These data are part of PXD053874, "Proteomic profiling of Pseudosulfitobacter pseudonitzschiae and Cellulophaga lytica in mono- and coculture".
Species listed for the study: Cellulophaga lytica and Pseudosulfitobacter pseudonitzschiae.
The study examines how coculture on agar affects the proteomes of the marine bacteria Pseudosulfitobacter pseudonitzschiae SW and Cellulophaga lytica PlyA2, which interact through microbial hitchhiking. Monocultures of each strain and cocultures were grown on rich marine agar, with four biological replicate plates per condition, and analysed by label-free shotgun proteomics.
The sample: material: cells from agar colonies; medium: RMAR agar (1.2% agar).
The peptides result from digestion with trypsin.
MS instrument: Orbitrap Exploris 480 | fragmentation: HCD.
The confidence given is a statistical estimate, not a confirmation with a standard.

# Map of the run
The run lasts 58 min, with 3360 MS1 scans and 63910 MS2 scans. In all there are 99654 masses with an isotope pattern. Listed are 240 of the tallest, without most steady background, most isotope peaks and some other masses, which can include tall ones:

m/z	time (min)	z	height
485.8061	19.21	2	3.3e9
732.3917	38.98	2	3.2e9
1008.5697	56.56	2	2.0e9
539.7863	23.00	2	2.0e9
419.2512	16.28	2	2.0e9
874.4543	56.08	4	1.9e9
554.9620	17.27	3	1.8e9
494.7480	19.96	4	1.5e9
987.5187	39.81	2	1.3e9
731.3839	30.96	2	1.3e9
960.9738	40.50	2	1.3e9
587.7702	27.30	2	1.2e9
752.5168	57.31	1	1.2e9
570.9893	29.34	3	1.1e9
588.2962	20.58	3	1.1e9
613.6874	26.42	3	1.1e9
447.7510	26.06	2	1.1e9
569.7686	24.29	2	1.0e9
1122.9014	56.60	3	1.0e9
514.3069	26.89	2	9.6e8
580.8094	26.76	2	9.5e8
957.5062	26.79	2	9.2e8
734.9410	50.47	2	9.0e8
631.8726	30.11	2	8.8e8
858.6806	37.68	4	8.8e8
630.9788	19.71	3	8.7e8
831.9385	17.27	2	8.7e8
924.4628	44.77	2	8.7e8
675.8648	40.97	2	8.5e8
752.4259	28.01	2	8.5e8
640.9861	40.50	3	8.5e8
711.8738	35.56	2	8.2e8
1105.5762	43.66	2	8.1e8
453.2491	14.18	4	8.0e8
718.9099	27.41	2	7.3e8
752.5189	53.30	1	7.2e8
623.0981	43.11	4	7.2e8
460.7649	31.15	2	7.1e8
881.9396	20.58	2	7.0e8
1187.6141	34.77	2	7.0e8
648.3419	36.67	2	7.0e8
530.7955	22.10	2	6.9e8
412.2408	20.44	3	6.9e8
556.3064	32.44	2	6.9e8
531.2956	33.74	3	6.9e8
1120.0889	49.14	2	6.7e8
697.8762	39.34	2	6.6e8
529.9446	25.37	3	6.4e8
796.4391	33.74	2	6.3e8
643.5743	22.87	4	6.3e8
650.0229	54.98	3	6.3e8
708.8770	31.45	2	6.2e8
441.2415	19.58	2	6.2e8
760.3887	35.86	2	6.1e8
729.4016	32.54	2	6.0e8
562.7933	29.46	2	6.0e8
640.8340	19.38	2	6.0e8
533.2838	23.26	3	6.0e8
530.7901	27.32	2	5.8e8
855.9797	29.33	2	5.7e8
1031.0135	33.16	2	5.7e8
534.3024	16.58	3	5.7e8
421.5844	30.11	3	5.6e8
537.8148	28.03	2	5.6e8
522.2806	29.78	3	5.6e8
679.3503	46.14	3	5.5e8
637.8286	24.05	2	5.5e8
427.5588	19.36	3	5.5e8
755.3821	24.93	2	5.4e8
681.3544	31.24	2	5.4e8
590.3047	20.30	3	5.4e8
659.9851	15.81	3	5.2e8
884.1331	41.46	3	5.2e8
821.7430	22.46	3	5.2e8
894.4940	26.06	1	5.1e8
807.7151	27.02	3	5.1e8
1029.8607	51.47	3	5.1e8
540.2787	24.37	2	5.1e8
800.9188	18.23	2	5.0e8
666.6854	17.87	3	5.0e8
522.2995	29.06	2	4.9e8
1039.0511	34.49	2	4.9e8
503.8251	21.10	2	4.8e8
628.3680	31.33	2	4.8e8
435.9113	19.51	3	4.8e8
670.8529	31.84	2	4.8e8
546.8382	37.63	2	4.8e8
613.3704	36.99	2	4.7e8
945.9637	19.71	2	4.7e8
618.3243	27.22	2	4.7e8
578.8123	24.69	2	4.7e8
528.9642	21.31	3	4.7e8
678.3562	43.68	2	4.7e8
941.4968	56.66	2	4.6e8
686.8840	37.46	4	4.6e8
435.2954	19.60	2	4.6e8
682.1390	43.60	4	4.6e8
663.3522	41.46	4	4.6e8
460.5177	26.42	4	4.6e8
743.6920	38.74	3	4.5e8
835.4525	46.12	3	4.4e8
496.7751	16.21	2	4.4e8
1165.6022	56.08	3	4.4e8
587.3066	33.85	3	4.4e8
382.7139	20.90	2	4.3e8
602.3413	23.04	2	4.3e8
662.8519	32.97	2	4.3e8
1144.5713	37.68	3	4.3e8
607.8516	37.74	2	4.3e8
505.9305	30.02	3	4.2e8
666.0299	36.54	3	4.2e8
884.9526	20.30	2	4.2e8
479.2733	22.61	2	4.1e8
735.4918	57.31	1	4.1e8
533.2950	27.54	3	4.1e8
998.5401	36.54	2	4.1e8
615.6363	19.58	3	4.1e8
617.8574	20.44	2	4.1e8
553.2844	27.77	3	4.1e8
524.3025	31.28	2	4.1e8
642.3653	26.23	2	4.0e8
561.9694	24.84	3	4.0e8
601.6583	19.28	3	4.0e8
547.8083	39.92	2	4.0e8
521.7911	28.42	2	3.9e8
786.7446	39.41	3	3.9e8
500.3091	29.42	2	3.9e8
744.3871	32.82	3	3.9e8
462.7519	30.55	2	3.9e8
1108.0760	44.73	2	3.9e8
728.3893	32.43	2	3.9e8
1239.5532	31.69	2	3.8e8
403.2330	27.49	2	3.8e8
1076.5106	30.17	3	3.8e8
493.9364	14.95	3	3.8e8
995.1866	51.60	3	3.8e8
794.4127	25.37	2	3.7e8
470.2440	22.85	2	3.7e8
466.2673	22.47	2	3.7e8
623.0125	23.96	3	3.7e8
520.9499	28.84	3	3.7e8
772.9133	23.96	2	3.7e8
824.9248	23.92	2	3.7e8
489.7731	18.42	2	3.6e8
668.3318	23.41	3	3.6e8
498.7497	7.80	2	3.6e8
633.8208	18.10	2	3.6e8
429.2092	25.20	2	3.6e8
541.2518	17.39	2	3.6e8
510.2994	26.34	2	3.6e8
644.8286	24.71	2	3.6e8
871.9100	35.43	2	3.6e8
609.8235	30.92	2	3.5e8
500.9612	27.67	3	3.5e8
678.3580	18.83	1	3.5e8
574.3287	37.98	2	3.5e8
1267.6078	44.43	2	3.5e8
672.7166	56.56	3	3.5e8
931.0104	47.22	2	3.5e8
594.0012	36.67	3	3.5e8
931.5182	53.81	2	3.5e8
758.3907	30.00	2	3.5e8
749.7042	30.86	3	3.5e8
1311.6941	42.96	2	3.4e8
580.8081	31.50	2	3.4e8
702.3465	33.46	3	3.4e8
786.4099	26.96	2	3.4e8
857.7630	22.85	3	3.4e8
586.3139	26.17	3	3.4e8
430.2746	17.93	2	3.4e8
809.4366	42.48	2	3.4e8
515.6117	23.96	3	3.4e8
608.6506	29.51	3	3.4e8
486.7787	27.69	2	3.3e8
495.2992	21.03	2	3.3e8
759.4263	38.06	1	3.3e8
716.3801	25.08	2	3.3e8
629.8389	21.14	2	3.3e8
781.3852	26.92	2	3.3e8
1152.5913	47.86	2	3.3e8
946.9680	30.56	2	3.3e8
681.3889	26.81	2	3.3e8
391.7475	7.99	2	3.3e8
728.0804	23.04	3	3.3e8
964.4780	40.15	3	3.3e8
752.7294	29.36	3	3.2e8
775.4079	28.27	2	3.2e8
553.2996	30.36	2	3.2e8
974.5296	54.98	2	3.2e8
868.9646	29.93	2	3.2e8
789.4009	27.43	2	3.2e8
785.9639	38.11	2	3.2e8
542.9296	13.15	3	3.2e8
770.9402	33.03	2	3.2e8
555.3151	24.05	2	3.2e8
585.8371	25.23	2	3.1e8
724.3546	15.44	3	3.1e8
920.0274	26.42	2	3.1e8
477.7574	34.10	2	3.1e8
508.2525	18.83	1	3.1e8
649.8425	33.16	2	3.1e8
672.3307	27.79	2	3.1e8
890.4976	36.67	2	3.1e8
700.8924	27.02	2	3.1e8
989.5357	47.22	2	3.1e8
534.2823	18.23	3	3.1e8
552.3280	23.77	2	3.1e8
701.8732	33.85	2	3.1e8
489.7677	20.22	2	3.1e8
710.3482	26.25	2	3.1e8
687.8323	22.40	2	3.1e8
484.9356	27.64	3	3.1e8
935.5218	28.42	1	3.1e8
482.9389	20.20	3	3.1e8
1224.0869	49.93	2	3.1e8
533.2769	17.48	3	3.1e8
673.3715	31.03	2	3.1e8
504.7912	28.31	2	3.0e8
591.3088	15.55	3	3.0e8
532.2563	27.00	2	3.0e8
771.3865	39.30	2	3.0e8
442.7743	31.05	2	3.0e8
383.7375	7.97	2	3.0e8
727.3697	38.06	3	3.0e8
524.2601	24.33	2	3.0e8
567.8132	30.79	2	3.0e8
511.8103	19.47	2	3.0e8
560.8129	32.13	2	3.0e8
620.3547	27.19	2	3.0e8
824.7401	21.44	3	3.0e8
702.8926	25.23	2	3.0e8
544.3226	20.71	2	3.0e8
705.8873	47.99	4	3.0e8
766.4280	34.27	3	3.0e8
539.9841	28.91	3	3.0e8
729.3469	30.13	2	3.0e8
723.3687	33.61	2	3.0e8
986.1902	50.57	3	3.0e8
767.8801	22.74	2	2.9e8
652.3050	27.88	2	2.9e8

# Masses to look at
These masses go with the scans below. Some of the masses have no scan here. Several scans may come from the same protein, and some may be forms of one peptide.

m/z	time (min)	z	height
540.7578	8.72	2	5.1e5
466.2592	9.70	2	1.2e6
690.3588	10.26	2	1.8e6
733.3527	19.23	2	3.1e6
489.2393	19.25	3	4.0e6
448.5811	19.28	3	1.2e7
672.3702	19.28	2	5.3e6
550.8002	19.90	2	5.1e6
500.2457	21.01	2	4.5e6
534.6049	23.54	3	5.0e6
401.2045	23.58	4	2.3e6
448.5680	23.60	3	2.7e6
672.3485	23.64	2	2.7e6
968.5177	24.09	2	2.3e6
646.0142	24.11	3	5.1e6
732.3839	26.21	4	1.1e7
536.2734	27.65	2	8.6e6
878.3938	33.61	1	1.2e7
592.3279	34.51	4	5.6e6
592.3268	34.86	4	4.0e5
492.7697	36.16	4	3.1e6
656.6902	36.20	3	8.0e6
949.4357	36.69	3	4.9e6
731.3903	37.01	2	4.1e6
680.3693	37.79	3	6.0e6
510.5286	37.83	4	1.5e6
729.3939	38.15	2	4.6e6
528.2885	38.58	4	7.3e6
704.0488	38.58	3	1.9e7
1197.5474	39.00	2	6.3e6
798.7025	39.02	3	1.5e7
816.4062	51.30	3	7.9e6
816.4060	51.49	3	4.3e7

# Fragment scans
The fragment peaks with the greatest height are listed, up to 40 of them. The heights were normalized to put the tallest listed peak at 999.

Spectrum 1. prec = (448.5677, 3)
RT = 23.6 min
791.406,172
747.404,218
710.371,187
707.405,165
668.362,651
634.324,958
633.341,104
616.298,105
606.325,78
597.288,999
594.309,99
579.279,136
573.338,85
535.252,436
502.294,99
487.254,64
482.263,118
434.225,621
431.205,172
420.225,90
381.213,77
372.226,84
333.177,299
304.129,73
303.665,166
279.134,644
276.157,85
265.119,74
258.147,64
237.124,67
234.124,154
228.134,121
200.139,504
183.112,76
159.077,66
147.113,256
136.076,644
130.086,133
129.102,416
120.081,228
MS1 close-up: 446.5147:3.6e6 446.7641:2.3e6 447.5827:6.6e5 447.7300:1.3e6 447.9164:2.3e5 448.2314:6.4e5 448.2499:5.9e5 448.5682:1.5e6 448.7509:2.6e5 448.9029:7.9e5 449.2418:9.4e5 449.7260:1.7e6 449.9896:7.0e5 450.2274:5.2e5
Matched peaks: 147.113 y1+, 276.157 y2+, 333.177 y3+, 434.225 y4+, 597.288 y5+, 710.371 y6+, 420.225 b4+, 535.252 b5+, 634.324 b6+, 747.404 b7+, 129.102 y1-H2O+, 130.086 y1-NH3+, 258.147 y2-H2O+, 579.279 y5-H2O+, 606.325 a6+, 159.077 int(TG), 237.124 int(YT-CO), 265.119 int(YT), 120.081 immonium F, 136.076 immonium Y
Top candidate: SGKFDVLYTGEK, probability 99%
Source protein: Glycine dehydrogenase (decarboxylating) (gcvP, F0RED0)

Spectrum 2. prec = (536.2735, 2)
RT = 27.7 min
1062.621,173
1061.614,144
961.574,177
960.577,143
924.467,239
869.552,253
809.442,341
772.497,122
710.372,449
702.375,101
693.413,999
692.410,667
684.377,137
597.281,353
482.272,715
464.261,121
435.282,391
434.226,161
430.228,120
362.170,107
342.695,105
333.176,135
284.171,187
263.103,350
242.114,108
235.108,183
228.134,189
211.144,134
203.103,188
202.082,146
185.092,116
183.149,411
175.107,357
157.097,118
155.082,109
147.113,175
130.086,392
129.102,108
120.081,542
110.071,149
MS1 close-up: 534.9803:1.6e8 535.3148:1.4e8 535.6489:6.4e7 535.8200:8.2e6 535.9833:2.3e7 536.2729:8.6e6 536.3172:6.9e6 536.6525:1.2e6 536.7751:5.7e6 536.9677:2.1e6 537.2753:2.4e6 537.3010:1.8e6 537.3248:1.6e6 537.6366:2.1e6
Relative to scan 1, the neutral mass is about 272.15 Da lighter. Recurring here: scan 1's y1+, y3+, y4+, y5+ and y6+. Moved by the same mass: that scan's b5+ to 263.103 (b2+ here), b6+ to 362.170 (b3+ here).
Matched peaks: 147.113 y1+, 333.176 y3+, 434.226 y4+, 597.281 y5+, 710.372 y6+, 809.442 y7+, 924.467 y8+, 263.103 b2+, 362.170 b3+, 129.102 y1-H2O+, 130.086 y1-NH3+, 235.108 a2+, 120.081 immonium F
Top candidate: FDVLYTGEK, probability 99%
Source protein: Glycine dehydrogenase (decarboxylating) (gcvP, F0RED0)

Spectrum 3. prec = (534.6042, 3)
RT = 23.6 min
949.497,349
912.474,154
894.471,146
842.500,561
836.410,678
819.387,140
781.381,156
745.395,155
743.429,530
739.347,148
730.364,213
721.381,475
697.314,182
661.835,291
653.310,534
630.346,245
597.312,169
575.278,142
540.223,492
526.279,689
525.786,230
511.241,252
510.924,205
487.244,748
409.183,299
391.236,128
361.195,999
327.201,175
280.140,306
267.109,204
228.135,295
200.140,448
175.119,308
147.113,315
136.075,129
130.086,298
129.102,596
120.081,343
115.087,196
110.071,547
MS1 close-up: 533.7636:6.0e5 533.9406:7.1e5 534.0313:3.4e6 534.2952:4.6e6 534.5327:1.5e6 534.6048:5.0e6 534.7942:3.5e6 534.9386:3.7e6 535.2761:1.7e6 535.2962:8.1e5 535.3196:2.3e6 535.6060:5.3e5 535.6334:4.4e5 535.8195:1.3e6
Matched peaks: 147.113 y1+, 391.236 y3+, 721.381 y5+, 361.195 y5++, 836.410 y6+, 949.497 y7+, 597.312 y9++, 661.835 y10++, 730.364 y11++, 487.244 y11+++, 510.924 y12+++, 280.140 b3+, 409.183 b4+, 540.223 b5+, 653.310 b6+, 129.102 y1-H2O+, 130.086 y1-NH3+, 819.387 y6-NH3+, 115.087 a2+, 267.109 int(HE), 575.278 int(C[+71.0371]RPF), 110.071 immonium H, 120.081 immonium F
Top candidate: AAHEMIIDC[+71.0371]RPFK, probability 90%
Source protein: Glycine dehydrogenase (decarboxylating) (gcvP, F0RED0)
Probable co-eluting peptide: NLVIVESPAK, charge 2, m/z 535.32; its peaks: 228.135 b2+, 327.201 b3+, 630.346 y6+, 743.429 y7+, 842.500 y8+

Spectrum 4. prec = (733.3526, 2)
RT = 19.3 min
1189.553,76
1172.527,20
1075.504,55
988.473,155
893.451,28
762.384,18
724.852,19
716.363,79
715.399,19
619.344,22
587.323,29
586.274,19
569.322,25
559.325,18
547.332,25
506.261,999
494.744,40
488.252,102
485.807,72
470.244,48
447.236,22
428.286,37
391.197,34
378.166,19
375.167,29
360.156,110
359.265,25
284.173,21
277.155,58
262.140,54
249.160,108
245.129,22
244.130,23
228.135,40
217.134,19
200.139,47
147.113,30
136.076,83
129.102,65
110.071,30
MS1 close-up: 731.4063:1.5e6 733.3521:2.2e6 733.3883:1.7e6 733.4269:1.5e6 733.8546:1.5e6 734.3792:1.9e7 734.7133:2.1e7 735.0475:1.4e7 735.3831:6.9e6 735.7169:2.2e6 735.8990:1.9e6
Matched peaks: 147.113 y1+, 284.173 y2+, 447.236 y3+, 762.384 y6+, 988.473 y8+, 494.744 y8++, 1075.504 y9+, 1189.553 y10+, 277.155 b2+, 391.197 b3+, 129.102 y1-H2O+, 1172.527 y10-NH3+, 586.274 y10-H2O++, 249.160 a2+, 110.071 immonium H, 136.076 immonium Y
Top candidate: YLNSPESDIYHK, probability 99%
Source protein: DNA primase (dnaG, F0RDR3)

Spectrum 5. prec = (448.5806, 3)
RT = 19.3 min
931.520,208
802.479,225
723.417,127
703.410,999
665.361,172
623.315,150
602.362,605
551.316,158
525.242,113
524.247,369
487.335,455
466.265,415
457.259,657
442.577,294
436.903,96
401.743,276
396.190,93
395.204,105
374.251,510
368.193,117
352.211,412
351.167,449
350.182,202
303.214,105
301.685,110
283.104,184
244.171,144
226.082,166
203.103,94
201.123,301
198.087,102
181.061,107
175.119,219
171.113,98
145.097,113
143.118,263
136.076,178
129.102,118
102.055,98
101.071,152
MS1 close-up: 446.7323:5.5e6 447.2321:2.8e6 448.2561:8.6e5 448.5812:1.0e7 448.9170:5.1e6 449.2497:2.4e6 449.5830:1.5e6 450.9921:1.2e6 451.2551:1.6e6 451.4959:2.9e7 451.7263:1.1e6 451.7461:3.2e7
Matched peaks: 175.119 y1+, 303.214 y2+, 374.251 y3+, 487.335 y4+, 244.171 y4++, 602.362 y5+, 301.685 y5++, 703.410 y6+, 352.211 y6++, 802.479 y7+, 401.743 y7++, 931.520 y8+, 466.265 y8++, 551.316 y10++, 457.259 y8-H2O++, 226.082 b2-NH3+, 283.104 b3-NH3+, 395.204 b4-H2O+, 396.190 b4-NH3+, 524.247 b5-H2O+, 623.315 b6-H2O+, 101.071 a1+, 442.577 parent-H2O+++, 143.118 int(GI-CO), 171.113 int(GI), 201.123 int(VT), 102.055 immonium E
Top candidate: QNGIEVTDIAKR, probability 99%
Source protein: Glycine dehydrogenase (decarboxylating) (gcvP, F0RED0)

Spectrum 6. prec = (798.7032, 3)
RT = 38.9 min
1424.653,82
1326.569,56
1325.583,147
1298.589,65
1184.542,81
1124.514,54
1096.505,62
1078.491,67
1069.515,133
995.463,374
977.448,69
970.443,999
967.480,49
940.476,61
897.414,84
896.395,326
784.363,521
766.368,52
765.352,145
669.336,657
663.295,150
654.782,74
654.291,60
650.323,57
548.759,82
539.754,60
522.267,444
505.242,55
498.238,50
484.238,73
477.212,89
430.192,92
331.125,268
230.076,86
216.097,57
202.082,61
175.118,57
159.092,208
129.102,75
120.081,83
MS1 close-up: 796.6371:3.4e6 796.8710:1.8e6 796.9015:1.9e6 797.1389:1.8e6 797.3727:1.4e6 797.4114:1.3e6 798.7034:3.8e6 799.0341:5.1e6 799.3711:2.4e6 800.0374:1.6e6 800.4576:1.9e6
Matched peaks: 175.118 y1+, 522.267 y4+, 669.336 y5+, 784.363 y6+, 970.443 y7+, 1069.515 y8+, 1184.542 y9+, 1298.589 y10+, 202.082 b2+, 650.323 b6+, 765.352 b7+, 896.395 b8+, 995.463 b9+, 498.238 b9++, 1096.505 b10+, 548.759 b10++, 1325.583 b12+, 663.295 b12++, 1424.653 b13+, 505.242 y4-NH3+, 477.212 y7-NH3++, 977.448 b9-H2O+, 1078.491 b10-H2O+, 539.754 b10-H2O++, 654.291 b12-H2O++, 654.782 b12-NH3++, 216.097 int(TN), 230.076 int(ND), 331.125 int(TND), 430.192 int(VTND), 120.081 immonium F, 159.092 immonium W
Top candidate: NSPHTLDMVTNDVWDFPYSR, probability 99%
Source protein: Glycine dehydrogenase (decarboxylating) (gcvP, F0RED0)

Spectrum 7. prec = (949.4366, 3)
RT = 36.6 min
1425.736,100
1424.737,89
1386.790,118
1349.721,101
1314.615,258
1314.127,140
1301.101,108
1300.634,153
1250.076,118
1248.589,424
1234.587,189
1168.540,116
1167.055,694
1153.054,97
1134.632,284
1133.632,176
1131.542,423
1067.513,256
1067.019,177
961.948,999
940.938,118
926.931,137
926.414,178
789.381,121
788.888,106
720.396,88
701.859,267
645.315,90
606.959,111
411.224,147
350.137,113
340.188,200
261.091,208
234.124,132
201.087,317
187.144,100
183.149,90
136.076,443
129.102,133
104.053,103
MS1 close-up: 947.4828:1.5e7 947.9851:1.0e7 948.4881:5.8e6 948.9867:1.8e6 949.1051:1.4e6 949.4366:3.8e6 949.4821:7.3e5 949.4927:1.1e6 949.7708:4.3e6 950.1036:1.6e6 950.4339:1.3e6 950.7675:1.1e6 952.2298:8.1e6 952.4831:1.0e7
Matched peaks: 350.137 y3+, 645.315 b11++, 701.859 b12++, 788.888 b13++, 961.948 b16++, 1067.019 b18++, 1131.542 b19++, 1167.055 b20++, 1248.589 b21++, 1314.127 b22++, 201.087 y2-H2O+, 261.091 int(ME), 340.188 int(PIE), 411.224 int(APIE), 104.053 immonium M, 136.076 immonium Y, 1067.513 b18++ isotope
Top candidate: RVDEAYGDRNLIC[+71.0371]TC[+71.0371]APIEAYMEA at M+1, probability 90%
Source protein: Glycine dehydrogenase (decarboxylating) (gcvP, F0RED0)

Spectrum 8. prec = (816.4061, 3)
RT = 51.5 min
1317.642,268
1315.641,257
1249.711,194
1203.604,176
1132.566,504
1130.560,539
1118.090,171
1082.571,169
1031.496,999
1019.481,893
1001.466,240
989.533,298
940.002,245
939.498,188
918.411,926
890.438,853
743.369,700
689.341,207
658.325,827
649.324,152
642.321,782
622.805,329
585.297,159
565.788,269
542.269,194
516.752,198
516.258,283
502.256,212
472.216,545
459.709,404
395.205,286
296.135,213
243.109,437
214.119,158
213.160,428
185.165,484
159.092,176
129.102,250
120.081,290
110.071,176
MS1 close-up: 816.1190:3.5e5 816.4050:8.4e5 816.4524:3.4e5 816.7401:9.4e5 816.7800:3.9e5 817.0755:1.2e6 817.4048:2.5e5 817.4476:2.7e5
Matched peaks: no assignments
Top candidate: unidentified

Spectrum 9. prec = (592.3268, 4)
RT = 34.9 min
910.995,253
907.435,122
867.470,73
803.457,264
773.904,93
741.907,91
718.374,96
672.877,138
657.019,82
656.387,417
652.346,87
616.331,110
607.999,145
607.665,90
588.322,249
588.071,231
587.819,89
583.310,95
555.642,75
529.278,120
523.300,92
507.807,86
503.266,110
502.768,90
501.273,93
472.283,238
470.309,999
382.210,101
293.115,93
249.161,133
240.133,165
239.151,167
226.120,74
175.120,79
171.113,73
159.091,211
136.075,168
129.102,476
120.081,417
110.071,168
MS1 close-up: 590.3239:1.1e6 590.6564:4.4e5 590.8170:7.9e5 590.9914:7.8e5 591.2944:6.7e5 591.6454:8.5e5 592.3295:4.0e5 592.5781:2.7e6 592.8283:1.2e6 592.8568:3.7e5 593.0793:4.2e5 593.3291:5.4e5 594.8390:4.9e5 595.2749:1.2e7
Matched peaks: 175.120 y1+, 470.309 y4+, 656.387 y5+, 803.457 y6+, 523.300 y8++, 616.331 y10++, 672.877 y11++, 910.995 y15++, 607.665 y15+++, 718.374 b13++, 239.151 b2-H2O+, 240.133 b2-NH3+, 120.081 b2-H2O++, 382.210 b4-NH3+, 529.278 b5-NH3+, 867.470 b8-H2O+, 502.768 b9-H2O++, 503.266 b9-NH3++, 652.346 b12-H2O++, 773.904 b14-NH3++, 587.819 parent-H2O++++, 588.071 parent-NH3++++, 110.071 immonium H, 159.091 immonium W, 588.322 parent-NH3++++ isotope, 607.999 y15+++ isotope
Top candidate: QKAAFPLEHIADNKFWPVVR, probability 90%
Source protein: Glycine dehydrogenase (decarboxylating) (gcvP, F0RED0)

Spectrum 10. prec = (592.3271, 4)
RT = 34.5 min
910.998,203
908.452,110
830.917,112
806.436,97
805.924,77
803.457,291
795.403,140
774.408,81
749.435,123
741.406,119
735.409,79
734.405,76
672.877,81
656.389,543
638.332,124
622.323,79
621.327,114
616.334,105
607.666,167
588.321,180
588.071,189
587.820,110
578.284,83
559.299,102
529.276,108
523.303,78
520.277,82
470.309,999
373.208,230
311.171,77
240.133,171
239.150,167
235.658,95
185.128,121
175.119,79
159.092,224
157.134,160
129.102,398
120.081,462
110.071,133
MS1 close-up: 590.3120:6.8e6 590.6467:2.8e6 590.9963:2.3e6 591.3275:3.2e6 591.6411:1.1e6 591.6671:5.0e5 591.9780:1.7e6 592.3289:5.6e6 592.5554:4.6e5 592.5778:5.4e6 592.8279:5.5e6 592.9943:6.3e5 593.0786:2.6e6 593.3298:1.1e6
Same precursor as scan 9 and at about the same time. Shared peaks include that scan's y4+, y5+, y6+, y8++, y10++, y11++, y15++ and y15+++.
Matched peaks: 175.119 y1+, 470.309 y4+, 235.658 y4++, 656.389 y5+, 803.457 y6+, 523.303 y8++, 616.334 y10++, 672.877 y11++, 741.406 y12++, 805.924 y13++, 910.998 y15++, 607.666 y15+++, 239.150 b2-H2O+, 240.133 b2-NH3+, 120.081 b2-H2O++, 311.171 b3-NH3+, 529.276 b5-NH3+, 587.820 parent-H2O++++, 588.071 parent-NH3++++, 110.071 immonium H, 159.092 immonium W, 588.321 parent-NH3++++ isotope
Top candidate: QKAAFPLEHIADNKFWPVVR, probability 99%
Source protein: Glycine dehydrogenase (decarboxylating) (gcvP, F0RED0)
Probable co-eluting peptide: LAWQHFNAAITFPEK, charge 3, m/z 591.65; its peaks: 185.128 b2+, 373.208 y3+, 520.277 y4+, 621.327 y5+, 734.405 y6+

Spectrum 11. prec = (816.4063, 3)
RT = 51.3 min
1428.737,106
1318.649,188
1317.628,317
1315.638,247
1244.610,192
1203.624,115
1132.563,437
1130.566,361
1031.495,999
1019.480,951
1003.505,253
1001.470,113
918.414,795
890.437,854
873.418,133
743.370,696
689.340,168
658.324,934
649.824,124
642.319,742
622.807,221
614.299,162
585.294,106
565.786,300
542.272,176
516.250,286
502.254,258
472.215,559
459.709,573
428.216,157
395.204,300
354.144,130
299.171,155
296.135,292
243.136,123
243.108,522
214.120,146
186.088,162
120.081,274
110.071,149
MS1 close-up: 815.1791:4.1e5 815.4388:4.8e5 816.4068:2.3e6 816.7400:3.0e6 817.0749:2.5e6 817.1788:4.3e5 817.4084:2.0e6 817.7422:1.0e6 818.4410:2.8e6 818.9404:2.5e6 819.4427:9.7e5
Matched peaks: no assignments
Top candidate: no reliable match

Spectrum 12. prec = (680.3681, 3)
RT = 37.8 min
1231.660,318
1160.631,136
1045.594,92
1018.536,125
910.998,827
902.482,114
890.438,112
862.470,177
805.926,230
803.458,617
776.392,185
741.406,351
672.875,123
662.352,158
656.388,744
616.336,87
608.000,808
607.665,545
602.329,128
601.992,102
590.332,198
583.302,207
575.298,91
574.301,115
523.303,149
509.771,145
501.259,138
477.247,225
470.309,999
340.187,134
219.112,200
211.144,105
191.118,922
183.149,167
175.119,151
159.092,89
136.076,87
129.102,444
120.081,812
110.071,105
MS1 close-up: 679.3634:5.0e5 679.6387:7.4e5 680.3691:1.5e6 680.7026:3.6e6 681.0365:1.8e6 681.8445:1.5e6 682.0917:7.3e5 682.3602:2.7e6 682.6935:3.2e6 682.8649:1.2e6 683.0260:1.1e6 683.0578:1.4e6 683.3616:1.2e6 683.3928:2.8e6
Compared with scan 9, this peptide measures about 327.20 Da lighter. The peaks in common include that scan's y4+, y5+, y6+, y8++, y10++, y11++, y15++ and y15+++.
Matched peaks: 175.119 y1+, 470.309 y4+, 656.388 y5+, 803.458 y6+, 1045.594 y8+, 523.303 y8++, 1160.631 y9+, 1231.660 y10+, 616.336 y10++, 672.875 y11++, 741.406 y12++, 805.926 y13++, 862.470 y14++, 910.998 y15++, 607.665 y15+++, 219.112 b2+, 902.482 y15-NH3++, 776.392 b13-H2O++, 191.118 a2+, 183.149 int(PL-CO), 211.144 int(PL), 340.187 int(PLE), 477.247 int(PLEH), 590.332 int(PLEHI), 110.071 immonium H, 120.081 immonium F, 159.092 immonium W, 608.000 y15+++ isotope
Top candidate: AFPLEHIADNKFWPVVR, probability 99%
Source protein: Glycine dehydrogenase (decarboxylating) (gcvP, F0RED0)

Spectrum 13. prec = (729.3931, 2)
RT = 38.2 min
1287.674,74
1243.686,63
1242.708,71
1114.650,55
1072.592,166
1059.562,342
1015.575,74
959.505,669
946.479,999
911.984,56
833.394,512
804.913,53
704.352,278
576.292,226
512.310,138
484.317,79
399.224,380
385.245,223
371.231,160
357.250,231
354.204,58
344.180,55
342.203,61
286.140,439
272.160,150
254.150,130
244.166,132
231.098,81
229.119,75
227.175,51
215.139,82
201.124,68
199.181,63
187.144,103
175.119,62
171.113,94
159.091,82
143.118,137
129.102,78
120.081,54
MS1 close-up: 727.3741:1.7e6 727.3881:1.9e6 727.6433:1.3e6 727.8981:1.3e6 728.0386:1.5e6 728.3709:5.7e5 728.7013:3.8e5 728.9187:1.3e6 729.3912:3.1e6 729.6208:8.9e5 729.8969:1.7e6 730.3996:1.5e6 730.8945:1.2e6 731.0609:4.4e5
Matched peaks: 175.119 y1+, 576.292 y5+, 704.352 y6+, 833.394 y7+, 946.479 y8+, 1059.562 y9+, 1287.674 y11+, 171.113 b2+, 286.140 b3+, 399.224 b4+, 512.310 b5+, 143.118 a2+, 371.231 a4+, 484.317 a5+, 199.181 int(LI-CO), 201.124 int(ID-CO), 227.175 int(LI), 229.119 int(ID), 342.203 int(IDL)
Top candidate: GIDLILEQGMNVR, probability 99%
Source protein: DNA primase (dnaG, F0RDR3)

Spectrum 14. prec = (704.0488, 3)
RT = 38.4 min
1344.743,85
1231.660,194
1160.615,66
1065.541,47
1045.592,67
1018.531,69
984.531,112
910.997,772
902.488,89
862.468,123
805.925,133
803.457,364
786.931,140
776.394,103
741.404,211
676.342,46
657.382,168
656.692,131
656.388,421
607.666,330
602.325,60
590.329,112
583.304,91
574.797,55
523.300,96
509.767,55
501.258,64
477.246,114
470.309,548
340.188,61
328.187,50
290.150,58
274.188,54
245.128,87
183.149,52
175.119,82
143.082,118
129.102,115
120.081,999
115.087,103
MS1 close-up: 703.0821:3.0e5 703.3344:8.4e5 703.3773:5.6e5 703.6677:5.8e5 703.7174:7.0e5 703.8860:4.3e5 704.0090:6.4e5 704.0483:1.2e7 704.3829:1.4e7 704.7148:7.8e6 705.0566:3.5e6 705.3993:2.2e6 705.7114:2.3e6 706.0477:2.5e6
Against scan 12, this peptide measures about 71.04 Da heavier. Recurring here: that scan's y8++, y9+, y10+, y12++, y13++, y14++, y15++ and y15+++. Shifted by that mass: scan 12's b2+ to 290.150 (b3+ here).
Matched peaks: 175.119 y1+, 274.188 y2+, 470.309 y4+, 656.388 y5+, 803.457 y6+, 1045.592 y8+, 523.300 y8++, 1160.615 y9+, 1231.660 y10+, 1344.743 y11+, 741.404 y12++, 805.925 y13++, 862.468 y14++, 910.997 y15++, 607.666 y15+++, 984.531 y16++, 656.692 y16+++, 143.082 b2+, 290.150 b3+, 1065.541 b10+, 902.488 y15-NH3++, 115.087 a2+, 245.128 int(FP), 340.188 int(PLE), 477.246 int(PLEH), 590.329 int(PLEHI), 120.081 immonium F
Top candidate: AAFPLEHIADNKFWPVVR, probability 99%
Source protein: Glycine dehydrogenase (decarboxylating) (gcvP, F0RED0)

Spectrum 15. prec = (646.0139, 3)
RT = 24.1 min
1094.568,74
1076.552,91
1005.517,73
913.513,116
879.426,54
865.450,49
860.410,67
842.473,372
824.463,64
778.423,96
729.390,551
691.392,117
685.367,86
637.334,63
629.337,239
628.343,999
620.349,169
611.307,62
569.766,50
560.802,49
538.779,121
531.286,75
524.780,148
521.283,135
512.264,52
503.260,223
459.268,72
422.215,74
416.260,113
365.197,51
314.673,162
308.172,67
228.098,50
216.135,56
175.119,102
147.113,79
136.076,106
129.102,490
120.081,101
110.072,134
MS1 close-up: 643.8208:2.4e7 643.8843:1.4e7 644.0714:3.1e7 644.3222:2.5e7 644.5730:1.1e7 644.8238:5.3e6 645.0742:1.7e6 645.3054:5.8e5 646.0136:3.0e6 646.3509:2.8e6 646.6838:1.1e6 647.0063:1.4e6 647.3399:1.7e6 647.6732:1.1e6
Matched peaks: 175.119 y1+, 416.260 y3+, 531.286 y4+, 628.343 y5+, 314.673 y5++, 729.390 y6+, 365.197 y6++, 842.473 y7+, 913.513 y8+, 308.172 b3+, 422.215 b4+, 521.283 b5+, 620.349 b6+, 691.392 b7+, 778.423 b8+, 865.450 b9+, 512.264 b11++, 1094.568 b12+, 611.307 y5-NH3+, 824.463 y7-H2O+, 1005.517 b11-H2O+, 503.260 b11-H2O++, 1076.552 b12-H2O+, 538.779 b12-H2O++, 110.072 immonium H
Top candidate: GIHNVVASSGTALTPDQIR, probability 99%
Source protein: DNA primase (dnaG, F0RDR3)

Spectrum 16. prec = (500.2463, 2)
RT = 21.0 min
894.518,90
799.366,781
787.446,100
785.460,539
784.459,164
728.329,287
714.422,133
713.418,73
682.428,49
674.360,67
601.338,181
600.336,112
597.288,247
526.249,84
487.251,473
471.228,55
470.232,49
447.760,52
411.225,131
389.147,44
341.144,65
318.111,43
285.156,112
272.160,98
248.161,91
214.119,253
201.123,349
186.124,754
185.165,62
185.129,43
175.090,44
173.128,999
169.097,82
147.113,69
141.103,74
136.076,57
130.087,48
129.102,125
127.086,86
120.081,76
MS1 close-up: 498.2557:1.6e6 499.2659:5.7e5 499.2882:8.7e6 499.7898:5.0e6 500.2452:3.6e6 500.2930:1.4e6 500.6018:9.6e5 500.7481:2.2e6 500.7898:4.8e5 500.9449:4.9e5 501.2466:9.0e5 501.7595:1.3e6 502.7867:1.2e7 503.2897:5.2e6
Matched peaks: 147.113 y1+, 248.161 y2+, 411.225 y3+, 526.249 y4+, 597.288 y5+, 728.329 y6+, 799.366 y7+, 201.123 b2+, 272.160 b3+, 129.102 y1-H2O+, 130.087 y1-NH3+, 173.128 a2+, 185.129 int(LA), 318.111 int(MAD), 389.147 int(AMAD), 136.076 immonium Y
Top candidate: SLAMADYTK, probability 99%
Source protein: Cell division protein FtsX (Celly_0903, F0RDI7)

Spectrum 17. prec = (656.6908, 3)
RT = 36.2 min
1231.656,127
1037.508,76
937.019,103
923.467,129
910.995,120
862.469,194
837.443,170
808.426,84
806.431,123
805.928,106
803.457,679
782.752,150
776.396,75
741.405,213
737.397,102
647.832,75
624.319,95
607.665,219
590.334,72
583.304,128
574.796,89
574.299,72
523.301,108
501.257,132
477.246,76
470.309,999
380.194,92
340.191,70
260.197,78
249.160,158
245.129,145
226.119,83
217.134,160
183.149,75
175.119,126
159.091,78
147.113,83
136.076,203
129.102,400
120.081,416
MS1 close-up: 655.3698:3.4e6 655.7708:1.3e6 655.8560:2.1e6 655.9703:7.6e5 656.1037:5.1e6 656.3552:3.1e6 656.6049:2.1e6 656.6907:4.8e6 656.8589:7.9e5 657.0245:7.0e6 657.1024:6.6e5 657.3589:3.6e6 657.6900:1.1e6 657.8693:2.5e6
Compared with scan 12, the neutral mass is about 71.03 Da lighter. The peaks in common include scan 12's y6+, y8++, y10+, y12++, y13++, y14++, y15++ and y15+++.
Matched peaks: 175.119 y1+, 470.309 y4+, 803.457 y6+, 523.301 y8++, 1231.656 y10+, 741.405 y12++, 805.928 y13++, 862.469 y14++, 910.995 y15++, 607.665 y15+++, 245.129 b2+, 624.319 b5+, 737.397 b6+, 923.467 b8+, 1037.508 b9+, 583.304 b10++, 574.299 b10-H2O++, 574.796 b10-NH3++, 647.832 b11-H2O++, 217.134 a2+, 380.194 int(LEH), 477.246 int(PLEH), 590.334 int(PLEHI), 120.081 immonium F, 159.091 immonium W, 806.431 y13++ isotope
Top candidate: FPLEHIADNKFWPVVR, probability 99%
Source protein: Glycine dehydrogenase (decarboxylating) (gcvP, F0RED0)

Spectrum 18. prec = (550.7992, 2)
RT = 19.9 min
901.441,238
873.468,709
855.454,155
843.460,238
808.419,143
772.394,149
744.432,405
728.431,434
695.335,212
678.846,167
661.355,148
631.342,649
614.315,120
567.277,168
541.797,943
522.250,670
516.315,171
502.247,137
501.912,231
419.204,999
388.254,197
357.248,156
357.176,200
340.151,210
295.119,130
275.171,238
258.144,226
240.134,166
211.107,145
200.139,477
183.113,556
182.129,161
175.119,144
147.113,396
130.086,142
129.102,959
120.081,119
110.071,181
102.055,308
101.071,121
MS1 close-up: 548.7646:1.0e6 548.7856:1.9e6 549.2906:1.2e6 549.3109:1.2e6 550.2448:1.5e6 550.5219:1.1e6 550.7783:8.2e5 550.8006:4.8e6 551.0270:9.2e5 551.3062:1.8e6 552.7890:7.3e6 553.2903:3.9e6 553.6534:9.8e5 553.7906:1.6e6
Matched peaks: 147.113 y1+, 275.171 y2+, 388.254 y3+, 516.315 y4+, 631.342 y5+, 744.432 y6+, 873.468 y7+, 357.176 b3+, 129.102 y1-H2O+, 130.086 y1-NH3+, 258.144 y2-NH3+, 614.315 y5-NH3+, 855.454 y7-H2O+, 211.107 b2-NH3+, 340.151 b3-NH3+, 567.277 b5-H2O+, 695.335 b6-H2O+, 808.419 b7-H2O+, 101.071 a1+, 200.139 a2+, 541.797 parent-H2O++, 102.055 immonium E
Top candidate: QVEIDQLQK, probability 90%
Source protein: Cell division protein FtsX (Celly_0903, F0RDI7)

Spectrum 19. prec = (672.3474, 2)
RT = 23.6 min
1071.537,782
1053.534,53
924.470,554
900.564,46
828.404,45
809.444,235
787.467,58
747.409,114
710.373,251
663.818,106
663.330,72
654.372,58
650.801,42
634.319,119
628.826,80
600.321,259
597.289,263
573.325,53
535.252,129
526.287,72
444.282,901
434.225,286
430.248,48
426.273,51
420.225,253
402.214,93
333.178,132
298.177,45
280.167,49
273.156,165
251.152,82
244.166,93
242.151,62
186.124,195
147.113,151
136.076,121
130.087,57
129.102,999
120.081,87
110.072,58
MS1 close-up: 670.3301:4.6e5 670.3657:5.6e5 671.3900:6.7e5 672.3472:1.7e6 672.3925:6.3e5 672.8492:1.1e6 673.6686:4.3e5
Same neutral mass as scan 1, at another charge and at about the same time. Shared peaks include that scan's b5+, b6+, b7+, y1+, y3+, y4+, y5+ and y6+.
Matched peaks: 147.113 y1+, 333.178 y3+, 434.225 y4+, 597.289 y5+, 710.373 y6+, 809.444 y7+, 924.470 y8+, 1071.537 y9+, 600.321 y10++, 628.826 y11++, 273.156 b3+, 420.225 b4+, 535.252 b5+, 634.319 b6+, 747.409 b7+, 129.102 y1-H2O+, 130.087 y1-NH3+, 1053.534 y9-H2O+, 402.214 b4-H2O+, 186.124 int(GK), 120.081 immonium F, 136.076 immonium Y
Top candidate: SGKFDVLYTGEK, probability 99%
Source protein: Glycine dehydrogenase (decarboxylating) (gcvP, F0RED0)

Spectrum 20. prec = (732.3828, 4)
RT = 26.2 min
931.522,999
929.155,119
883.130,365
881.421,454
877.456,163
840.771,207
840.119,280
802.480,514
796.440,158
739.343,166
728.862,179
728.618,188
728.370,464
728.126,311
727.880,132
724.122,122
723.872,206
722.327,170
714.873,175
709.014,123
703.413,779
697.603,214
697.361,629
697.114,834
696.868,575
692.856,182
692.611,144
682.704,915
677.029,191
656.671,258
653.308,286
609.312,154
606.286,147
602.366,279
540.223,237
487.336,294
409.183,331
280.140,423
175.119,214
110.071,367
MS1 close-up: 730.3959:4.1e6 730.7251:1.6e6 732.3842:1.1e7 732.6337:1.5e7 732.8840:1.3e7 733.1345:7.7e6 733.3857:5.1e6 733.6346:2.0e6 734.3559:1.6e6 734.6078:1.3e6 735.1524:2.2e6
Against scan 3, the neutral mass is about 1324.71 Da heavier. Recurring here: that scan's b3+, b4+, b5+ and b6+.
Matched peaks: 175.119 y1+, 487.336 y4+, 602.366 y5+, 703.413 y6+, 802.480 y7+, 931.522 y8+, 682.704 y17+++, 796.440 y20+++, 840.119 y21+++, 883.130 y22+++, 696.868 y23++++, 280.140 b3+, 409.183 b4+, 540.223 b5+, 653.308 b6+, 881.421 b8+, 606.286 b10++, 709.014 b18+++, 727.880 parent-H2O++++, 728.126 parent-NH3++++, 110.071 immonium H, 697.114 y23++++ isotope, 697.361 y23++++ 2nd isotope, 728.370 parent-NH3++++ isotope, 728.618 parent-NH3++++ 2nd isotope
Top candidate: AAHEMIIDC[+71.0371]RPFKQNGIEVTDIAKR, probability 90%
Source protein: Glycine dehydrogenase (decarboxylating) (gcvP, F0RED0)

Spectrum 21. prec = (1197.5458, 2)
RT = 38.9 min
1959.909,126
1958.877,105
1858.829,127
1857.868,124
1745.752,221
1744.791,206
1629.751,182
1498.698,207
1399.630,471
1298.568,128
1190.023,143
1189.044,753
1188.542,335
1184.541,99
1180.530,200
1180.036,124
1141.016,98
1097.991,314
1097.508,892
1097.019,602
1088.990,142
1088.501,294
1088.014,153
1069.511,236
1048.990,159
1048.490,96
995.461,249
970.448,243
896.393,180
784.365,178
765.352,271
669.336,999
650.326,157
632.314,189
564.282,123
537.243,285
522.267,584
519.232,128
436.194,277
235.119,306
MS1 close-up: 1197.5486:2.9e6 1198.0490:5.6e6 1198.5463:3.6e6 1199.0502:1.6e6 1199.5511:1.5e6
Same neutral mass as scan 6, in a different charge state and at about the same time. The peaks in common include scan 6's b9+, y4+, y5+, y6+, y7+, y8+, y9+ and y10+.
Matched peaks: 522.267 y4+, 669.336 y5+, 784.365 y6+, 970.448 y7+, 1069.511 y8+, 1184.541 y9+, 1298.568 y10+, 1399.630 y11+, 1498.698 y12+, 1629.751 y13+, 1857.868 y15+, 1958.877 y16+, 1048.490 y17++, 1097.019 y18++, 436.194 b4+, 537.243 b5+, 650.326 b6+, 765.352 b7+, 896.393 b8+, 995.461 b9+, 1088.014 y18-H2O++, 1088.501 y18-NH3++, 519.232 b5-H2O+, 632.314 b6-H2O+, 1188.542 parent-H2O++, 1189.044 parent-NH3++, 235.119 int(PH), 564.282 int(PHTLD), 1048.990 y17++ isotope
Top candidate: NSPHTLDMVTNDVWDFPYSR, probability 99%
Source protein: Glycine dehydrogenase (decarboxylating) (gcvP, F0RED0)

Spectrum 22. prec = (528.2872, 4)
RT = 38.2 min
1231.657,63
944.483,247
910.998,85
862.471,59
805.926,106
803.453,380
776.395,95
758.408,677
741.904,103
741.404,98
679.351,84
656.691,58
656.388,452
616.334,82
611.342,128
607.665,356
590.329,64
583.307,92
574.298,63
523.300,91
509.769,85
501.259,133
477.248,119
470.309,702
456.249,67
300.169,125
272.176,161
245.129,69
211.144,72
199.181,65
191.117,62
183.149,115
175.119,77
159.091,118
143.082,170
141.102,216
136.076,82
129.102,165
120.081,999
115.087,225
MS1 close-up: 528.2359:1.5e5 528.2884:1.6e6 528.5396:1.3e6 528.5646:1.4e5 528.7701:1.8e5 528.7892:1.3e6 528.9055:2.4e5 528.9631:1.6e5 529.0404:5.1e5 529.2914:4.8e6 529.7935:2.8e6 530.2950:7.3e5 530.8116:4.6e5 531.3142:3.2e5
The same neutral mass as scan 14, at another charge and at about the same time. Recurring here: that scan's y8++, y10+, y12++, y13++, y14++, y15++, y15+++ and y16+++.
Matched peaks: 175.119 y1+, 470.309 y4+, 656.388 y5+, 803.453 y6+, 523.300 y8++, 1231.657 y10+, 616.334 y10++, 741.404 y12++, 805.926 y13++, 862.471 y14++, 910.998 y15++, 607.665 y15+++, 656.691 y16+++, 143.082 b2+, 115.087 a2+, 183.149 int(PL-CO), 211.144 int(PL), 245.129 int(FP), 477.248 int(PLEH), 590.329 int(PLEHI), 120.081 immonium F, 159.091 immonium W, 741.904 y12++ isotope
Top candidate: AAFPLEHIADNKFWPVVR, probability 99%
Source protein: Glycine dehydrogenase (decarboxylating) (gcvP, F0RED0)

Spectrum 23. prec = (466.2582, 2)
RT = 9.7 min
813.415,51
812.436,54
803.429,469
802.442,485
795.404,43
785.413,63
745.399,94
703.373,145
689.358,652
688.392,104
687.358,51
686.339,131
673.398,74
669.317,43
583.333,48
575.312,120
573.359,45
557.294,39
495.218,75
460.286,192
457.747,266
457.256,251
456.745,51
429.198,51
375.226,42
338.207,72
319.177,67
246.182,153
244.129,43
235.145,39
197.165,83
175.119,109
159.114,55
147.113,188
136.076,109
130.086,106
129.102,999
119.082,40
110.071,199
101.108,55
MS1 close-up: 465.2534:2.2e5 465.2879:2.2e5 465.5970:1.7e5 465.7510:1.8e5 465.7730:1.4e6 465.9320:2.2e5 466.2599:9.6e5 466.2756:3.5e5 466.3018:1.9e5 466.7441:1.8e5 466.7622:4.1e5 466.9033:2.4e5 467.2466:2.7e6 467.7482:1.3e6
Matched peaks: 147.113 y1+, 246.182 y2+, 375.226 y3+, 803.429 y7+, 557.294 b5+, 686.339 b6+, 785.413 b7+, 129.102 y1-H2O+, 130.086 y1-NH3+, 669.317 b6-NH3+, 101.108 a1+, 457.256 parent-H2O++, 457.747 parent-NH3++, 429.198 int(EIAD)
Top candidate: KEIADEVK, probability 70%
Source protein: DNA primase (dnaG, F0RDR3), if the peptide is right

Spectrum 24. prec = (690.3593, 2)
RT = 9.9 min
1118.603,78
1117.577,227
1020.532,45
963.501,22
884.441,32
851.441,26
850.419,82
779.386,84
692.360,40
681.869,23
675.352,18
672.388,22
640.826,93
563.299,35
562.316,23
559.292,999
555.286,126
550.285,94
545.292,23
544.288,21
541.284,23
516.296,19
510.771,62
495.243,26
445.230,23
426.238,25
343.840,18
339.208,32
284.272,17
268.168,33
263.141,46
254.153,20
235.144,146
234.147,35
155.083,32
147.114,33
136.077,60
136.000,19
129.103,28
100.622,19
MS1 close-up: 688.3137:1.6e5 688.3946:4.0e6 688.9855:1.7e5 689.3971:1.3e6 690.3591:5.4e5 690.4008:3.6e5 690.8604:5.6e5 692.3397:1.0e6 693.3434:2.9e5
Matched peaks: no assignments
Top candidate: no peptide assigned

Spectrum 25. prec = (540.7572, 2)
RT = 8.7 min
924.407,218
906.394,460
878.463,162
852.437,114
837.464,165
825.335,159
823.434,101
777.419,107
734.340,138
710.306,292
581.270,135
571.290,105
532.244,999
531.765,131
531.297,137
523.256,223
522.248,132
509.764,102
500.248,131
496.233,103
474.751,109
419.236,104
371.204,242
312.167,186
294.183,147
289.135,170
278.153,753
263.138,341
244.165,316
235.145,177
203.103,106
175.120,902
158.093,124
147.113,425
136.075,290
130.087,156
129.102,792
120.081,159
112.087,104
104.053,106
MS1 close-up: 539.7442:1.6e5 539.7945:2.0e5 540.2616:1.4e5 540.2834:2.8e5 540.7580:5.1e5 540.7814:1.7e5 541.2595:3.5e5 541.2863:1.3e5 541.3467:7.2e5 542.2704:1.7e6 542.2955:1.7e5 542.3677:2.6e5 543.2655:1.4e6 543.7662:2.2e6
Matched peaks: 175.120 y1+, 581.270 y5+, 710.306 y6+, 825.335 y7+, 924.407 y8+, 371.204 b3+, 500.248 b4+, 571.290 b5+, 734.340 b6+, 906.394 b8+, 158.093 y1-NH3+, 532.244 parent-NH3++, 112.087 immonium R-NH3, 136.075 immonium Y
Top candidate: RVDEAYGDR, probability 99%
Source protein: Glycine dehydrogenase (decarboxylating) (gcvP, F0RED0)

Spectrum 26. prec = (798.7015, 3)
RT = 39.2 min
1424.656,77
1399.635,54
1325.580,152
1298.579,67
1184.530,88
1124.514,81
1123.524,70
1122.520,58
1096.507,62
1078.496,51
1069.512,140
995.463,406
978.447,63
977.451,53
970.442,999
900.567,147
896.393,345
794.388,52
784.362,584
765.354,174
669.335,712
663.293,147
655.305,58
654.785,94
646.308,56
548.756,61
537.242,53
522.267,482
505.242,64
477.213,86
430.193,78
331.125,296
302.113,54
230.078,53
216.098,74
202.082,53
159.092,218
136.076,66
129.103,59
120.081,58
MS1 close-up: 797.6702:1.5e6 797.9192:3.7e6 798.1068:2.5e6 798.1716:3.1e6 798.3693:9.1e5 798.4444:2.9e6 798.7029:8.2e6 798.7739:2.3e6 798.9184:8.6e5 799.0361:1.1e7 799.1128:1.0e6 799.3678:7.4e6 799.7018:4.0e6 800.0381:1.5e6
Same precursor as scan 6 and at about the same time. Shared peaks include scan 6's b13+, y4+, y5+, y6+, y7+, y8+, y9+ and y10+.
Matched peaks: 522.267 y4+, 669.335 y5+, 784.362 y6+, 970.442 y7+, 1069.512 y8+, 1184.530 y9+, 1298.579 y10+, 1399.635 y11+, 202.082 b2+, 537.242 b5+, 765.354 b7+, 896.393 b8+, 995.463 b9+, 1096.507 b10+, 548.756 b10++, 1325.580 b12+, 663.293 b12++, 1424.656 b13+, 505.242 y4-NH3+, 477.213 y7-NH3++, 977.451 b9-H2O+, 1078.496 b10-H2O+, 654.785 b12-NH3++, 216.098 int(TN), 230.078 int(ND), 302.113 int(WD), 331.125 int(TND), 430.193 int(VTND), 120.081 immonium F, 136.076 immonium Y, 159.092 immonium W, 978.447 b9-H2O+ isotope
Top candidate: NSPHTLDMVTNDVWDFPYSR, probability 99%
Source protein: Glycine dehydrogenase (decarboxylating) (gcvP, F0RED0)

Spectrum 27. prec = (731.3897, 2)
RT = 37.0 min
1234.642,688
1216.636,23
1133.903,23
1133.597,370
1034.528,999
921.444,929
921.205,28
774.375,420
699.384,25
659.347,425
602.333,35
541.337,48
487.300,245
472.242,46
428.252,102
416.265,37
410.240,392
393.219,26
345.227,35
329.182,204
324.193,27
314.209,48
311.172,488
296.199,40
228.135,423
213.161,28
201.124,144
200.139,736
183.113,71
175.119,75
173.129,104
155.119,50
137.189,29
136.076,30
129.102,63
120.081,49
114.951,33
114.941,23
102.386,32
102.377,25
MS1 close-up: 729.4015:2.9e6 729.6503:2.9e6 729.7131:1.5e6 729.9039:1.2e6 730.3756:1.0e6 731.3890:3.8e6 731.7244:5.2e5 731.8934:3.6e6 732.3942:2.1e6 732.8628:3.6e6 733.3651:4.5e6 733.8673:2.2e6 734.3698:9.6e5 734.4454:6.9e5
Matched peaks: 175.119 y1+, 345.227 y3+, 416.265 y4+, 487.300 y5+, 602.333 y6+, 659.347 y7+, 774.375 y8+, 921.444 y9+, 1034.528 y10+, 1133.597 y11+, 1234.642 y12+, 228.135 b2+, 329.182 b3+, 428.252 b4+, 541.337 b5+, 1216.636 y12-H2O+, 311.172 b3-H2O+, 410.240 b4-H2O+, 200.139 a2+, 173.129 int(TV-CO), 183.113 int(TV-H2O), 201.124 int(TV), 213.161 int(VL), 296.199 int(ITV-H2O), 314.209 int(ITV), 120.081 immonium F
Top candidate: NITVLFDGDAAGLR, probability 99%
Source protein: DNA primase (dnaG, F0RDR3)

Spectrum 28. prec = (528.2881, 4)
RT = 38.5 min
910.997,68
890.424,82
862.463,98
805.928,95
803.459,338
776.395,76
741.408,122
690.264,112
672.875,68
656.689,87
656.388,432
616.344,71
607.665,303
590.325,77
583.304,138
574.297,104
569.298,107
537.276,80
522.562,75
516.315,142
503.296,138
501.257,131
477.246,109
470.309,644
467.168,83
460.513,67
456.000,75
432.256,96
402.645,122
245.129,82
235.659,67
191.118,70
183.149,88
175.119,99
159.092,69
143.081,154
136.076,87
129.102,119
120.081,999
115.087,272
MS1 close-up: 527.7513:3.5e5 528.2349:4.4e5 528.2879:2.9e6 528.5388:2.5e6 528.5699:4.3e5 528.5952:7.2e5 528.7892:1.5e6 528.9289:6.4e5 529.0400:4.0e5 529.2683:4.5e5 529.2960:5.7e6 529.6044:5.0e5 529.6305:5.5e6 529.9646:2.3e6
The same neutral mass as scan 14, at another charge and at about the same time. Shared peaks include that scan's y5+, y6+, y12++, y13++, y14++, y15++, y15+++ and y16+++.
Matched peaks: 175.119 y1+, 470.309 y4+, 235.659 y4++, 656.388 y5+, 803.459 y6+, 672.875 y11++, 741.408 y12++, 805.928 y13++, 862.463 y14++, 910.997 y15++, 607.665 y15+++, 456.000 y15++++, 656.689 y16+++, 143.081 b2+, 115.087 a2+, 245.129 int(FP), 477.246 int(PLEH), 120.081 immonium F, 159.092 immonium W
Top candidate: AAFPLEHIADNKFWPVVR, probability 99%
Source protein: Glycine dehydrogenase (decarboxylating) (gcvP, F0RED0)

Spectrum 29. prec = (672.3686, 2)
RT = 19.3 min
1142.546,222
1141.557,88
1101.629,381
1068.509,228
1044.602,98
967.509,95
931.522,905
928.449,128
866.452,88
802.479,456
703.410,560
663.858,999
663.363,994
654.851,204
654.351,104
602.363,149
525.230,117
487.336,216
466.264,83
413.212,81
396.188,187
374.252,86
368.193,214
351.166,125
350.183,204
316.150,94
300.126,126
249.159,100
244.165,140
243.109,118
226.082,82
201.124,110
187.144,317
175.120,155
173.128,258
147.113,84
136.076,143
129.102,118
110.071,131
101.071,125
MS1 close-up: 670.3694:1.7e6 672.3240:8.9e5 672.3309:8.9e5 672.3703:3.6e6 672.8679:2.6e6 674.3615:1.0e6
Same neutral mass as scan 5, at another charge and at about the same time. The peaks in common include that scan's y1+, y3+, y4+, y5+, y6+, y7+, y8+ and y8++.
Matched peaks: 175.120 y1+, 374.252 y3+, 487.336 y4+, 602.363 y5+, 703.410 y6+, 802.479 y7+, 931.522 y8+, 466.264 y8++, 1044.602 y9+, 1101.629 y10+, 243.109 b2+, 413.212 b4+, 226.082 b2-NH3+, 396.188 b4-NH3+, 525.230 b5-NH3+, 101.071 a1+, 663.363 parent-H2O++, 663.858 parent-NH3++, 173.128 int(VT-CO), 201.124 int(VT), 316.150 int(VTD)
Top candidate: QNGIEVTDIAKR, probability 99%
Source protein: Glycine dehydrogenase (decarboxylating) (gcvP, F0RED0)

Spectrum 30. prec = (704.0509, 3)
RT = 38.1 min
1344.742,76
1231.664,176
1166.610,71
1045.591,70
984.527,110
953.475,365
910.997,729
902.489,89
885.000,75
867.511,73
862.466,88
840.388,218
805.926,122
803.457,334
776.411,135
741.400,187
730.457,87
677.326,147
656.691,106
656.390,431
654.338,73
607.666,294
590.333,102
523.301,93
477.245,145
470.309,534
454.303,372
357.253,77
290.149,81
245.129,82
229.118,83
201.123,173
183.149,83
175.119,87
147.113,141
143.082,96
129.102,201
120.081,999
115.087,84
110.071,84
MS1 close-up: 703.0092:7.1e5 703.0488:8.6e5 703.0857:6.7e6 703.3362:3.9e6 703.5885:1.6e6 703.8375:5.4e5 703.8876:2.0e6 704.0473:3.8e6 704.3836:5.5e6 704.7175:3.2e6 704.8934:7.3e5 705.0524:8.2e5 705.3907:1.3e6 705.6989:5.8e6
Same precursor as scan 14 and at about the same time. Shared peaks include that scan's y11+, y12++, y13++, y14++, y15++, y15+++, y16++ and y16+++.
Matched peaks: 175.119 y1+, 470.309 y4+, 656.390 y5+, 803.457 y6+, 1045.591 y8+, 523.301 y8++, 1231.664 y10+, 1344.742 y11+, 741.400 y12++, 805.926 y13++, 862.466 y14++, 910.997 y15++, 607.666 y15+++, 984.527 y16++, 656.691 y16+++, 143.082 b2+, 290.149 b3+, 654.338 b12++, 902.489 y15-NH3++, 115.087 a2+, 245.129 int(FP), 477.245 int(PLEH), 590.333 int(PLEHI), 110.071 immonium H, 120.081 immonium F
Top candidate: AAFPLEHIADNKFWPVVR, probability 99%
Source protein: Glycine dehydrogenase (decarboxylating) (gcvP, F0RED0)

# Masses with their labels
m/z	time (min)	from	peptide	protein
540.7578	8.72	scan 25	RVDEAYGDR	gcvP
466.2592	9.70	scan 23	KEIADEVK (uncertain)	dnaG, if the peptide is right
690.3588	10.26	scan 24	not assigned	-
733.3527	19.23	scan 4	YLNSPESDIYHK	dnaG
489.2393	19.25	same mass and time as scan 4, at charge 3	YLNSPESDIYHK	dnaG
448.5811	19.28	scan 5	QNGIEVTDIAKR	gcvP
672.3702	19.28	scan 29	QNGIEVTDIAKR	gcvP
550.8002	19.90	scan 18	QVEIDQLQK	Cell division protein FtsX (F0RDI7)
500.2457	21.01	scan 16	SLAMADYTK	Cell division protein FtsX (F0RDI7)
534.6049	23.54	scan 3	AAHEMIIDC[+71.0371]RPFK	gcvP
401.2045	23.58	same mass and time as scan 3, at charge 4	AAHEMIIDC[+71.0371]RPFK	gcvP
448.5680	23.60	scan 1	SGKFDVLYTGEK	gcvP
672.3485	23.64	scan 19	SGKFDVLYTGEK	gcvP
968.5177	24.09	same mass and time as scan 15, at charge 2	GIHNVVASSGTALTPDQIR	dnaG
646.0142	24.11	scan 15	GIHNVVASSGTALTPDQIR	dnaG
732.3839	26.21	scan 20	AAHEMIIDC[+71.0371]RPFKQNGIEVTDIAKR	gcvP
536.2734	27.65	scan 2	FDVLYTGEK	gcvP
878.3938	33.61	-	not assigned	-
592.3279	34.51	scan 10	QKAAFPLEHIADNKFWPVVR	gcvP
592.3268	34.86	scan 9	QKAAFPLEHIADNKFWPVVR	gcvP
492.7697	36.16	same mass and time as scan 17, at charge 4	FPLEHIADNKFWPVVR	gcvP
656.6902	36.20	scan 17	FPLEHIADNKFWPVVR	gcvP
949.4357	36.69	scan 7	RVDEAYGDRNLIC[+71.0371]TC[+71.0371]APIEAYMEA at M+1	gcvP
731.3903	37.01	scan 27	NITVLFDGDAAGLR	dnaG
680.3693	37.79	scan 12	AFPLEHIADNKFWPVVR	gcvP
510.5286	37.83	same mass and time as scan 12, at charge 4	AFPLEHIADNKFWPVVR	gcvP
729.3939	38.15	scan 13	GIDLILEQGMNVR	dnaG
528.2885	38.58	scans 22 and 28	AAFPLEHIADNKFWPVVR	gcvP
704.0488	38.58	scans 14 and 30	AAFPLEHIADNKFWPVVR	gcvP
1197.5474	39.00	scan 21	NSPHTLDMVTNDVWDFPYSR	gcvP
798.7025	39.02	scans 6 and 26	NSPHTLDMVTNDVWDFPYSR	gcvP
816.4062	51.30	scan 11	not assigned	-
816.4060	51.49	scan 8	not assigned	-

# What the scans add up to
- Scans 1, 2, 3, 5, 6, 7, 9, 10, 12, 14, 17, 19, 20, 21, 22, 25, 26, 28, 29 and 30: 12 peptides of Glycine dehydrogenase (decarboxylating) (gcvP, F0RED0). These scans cover residues 789-800, 803-827 and 887-950 of its 950 residues.
- Scans 4, 13, 15 and 27: 4 peptides of DNA primase (dnaG, F0RDR3). These scans cover residues 235-246, 282-300, 308-321 and 326-338 of its 657 residues. Scan 23 may belong here too.
- Scans 16 and 18: 2 peptides of Cell division protein FtsX (Celly_0903, F0RDI7). These scans cover residues 64-81 of its 292 residues.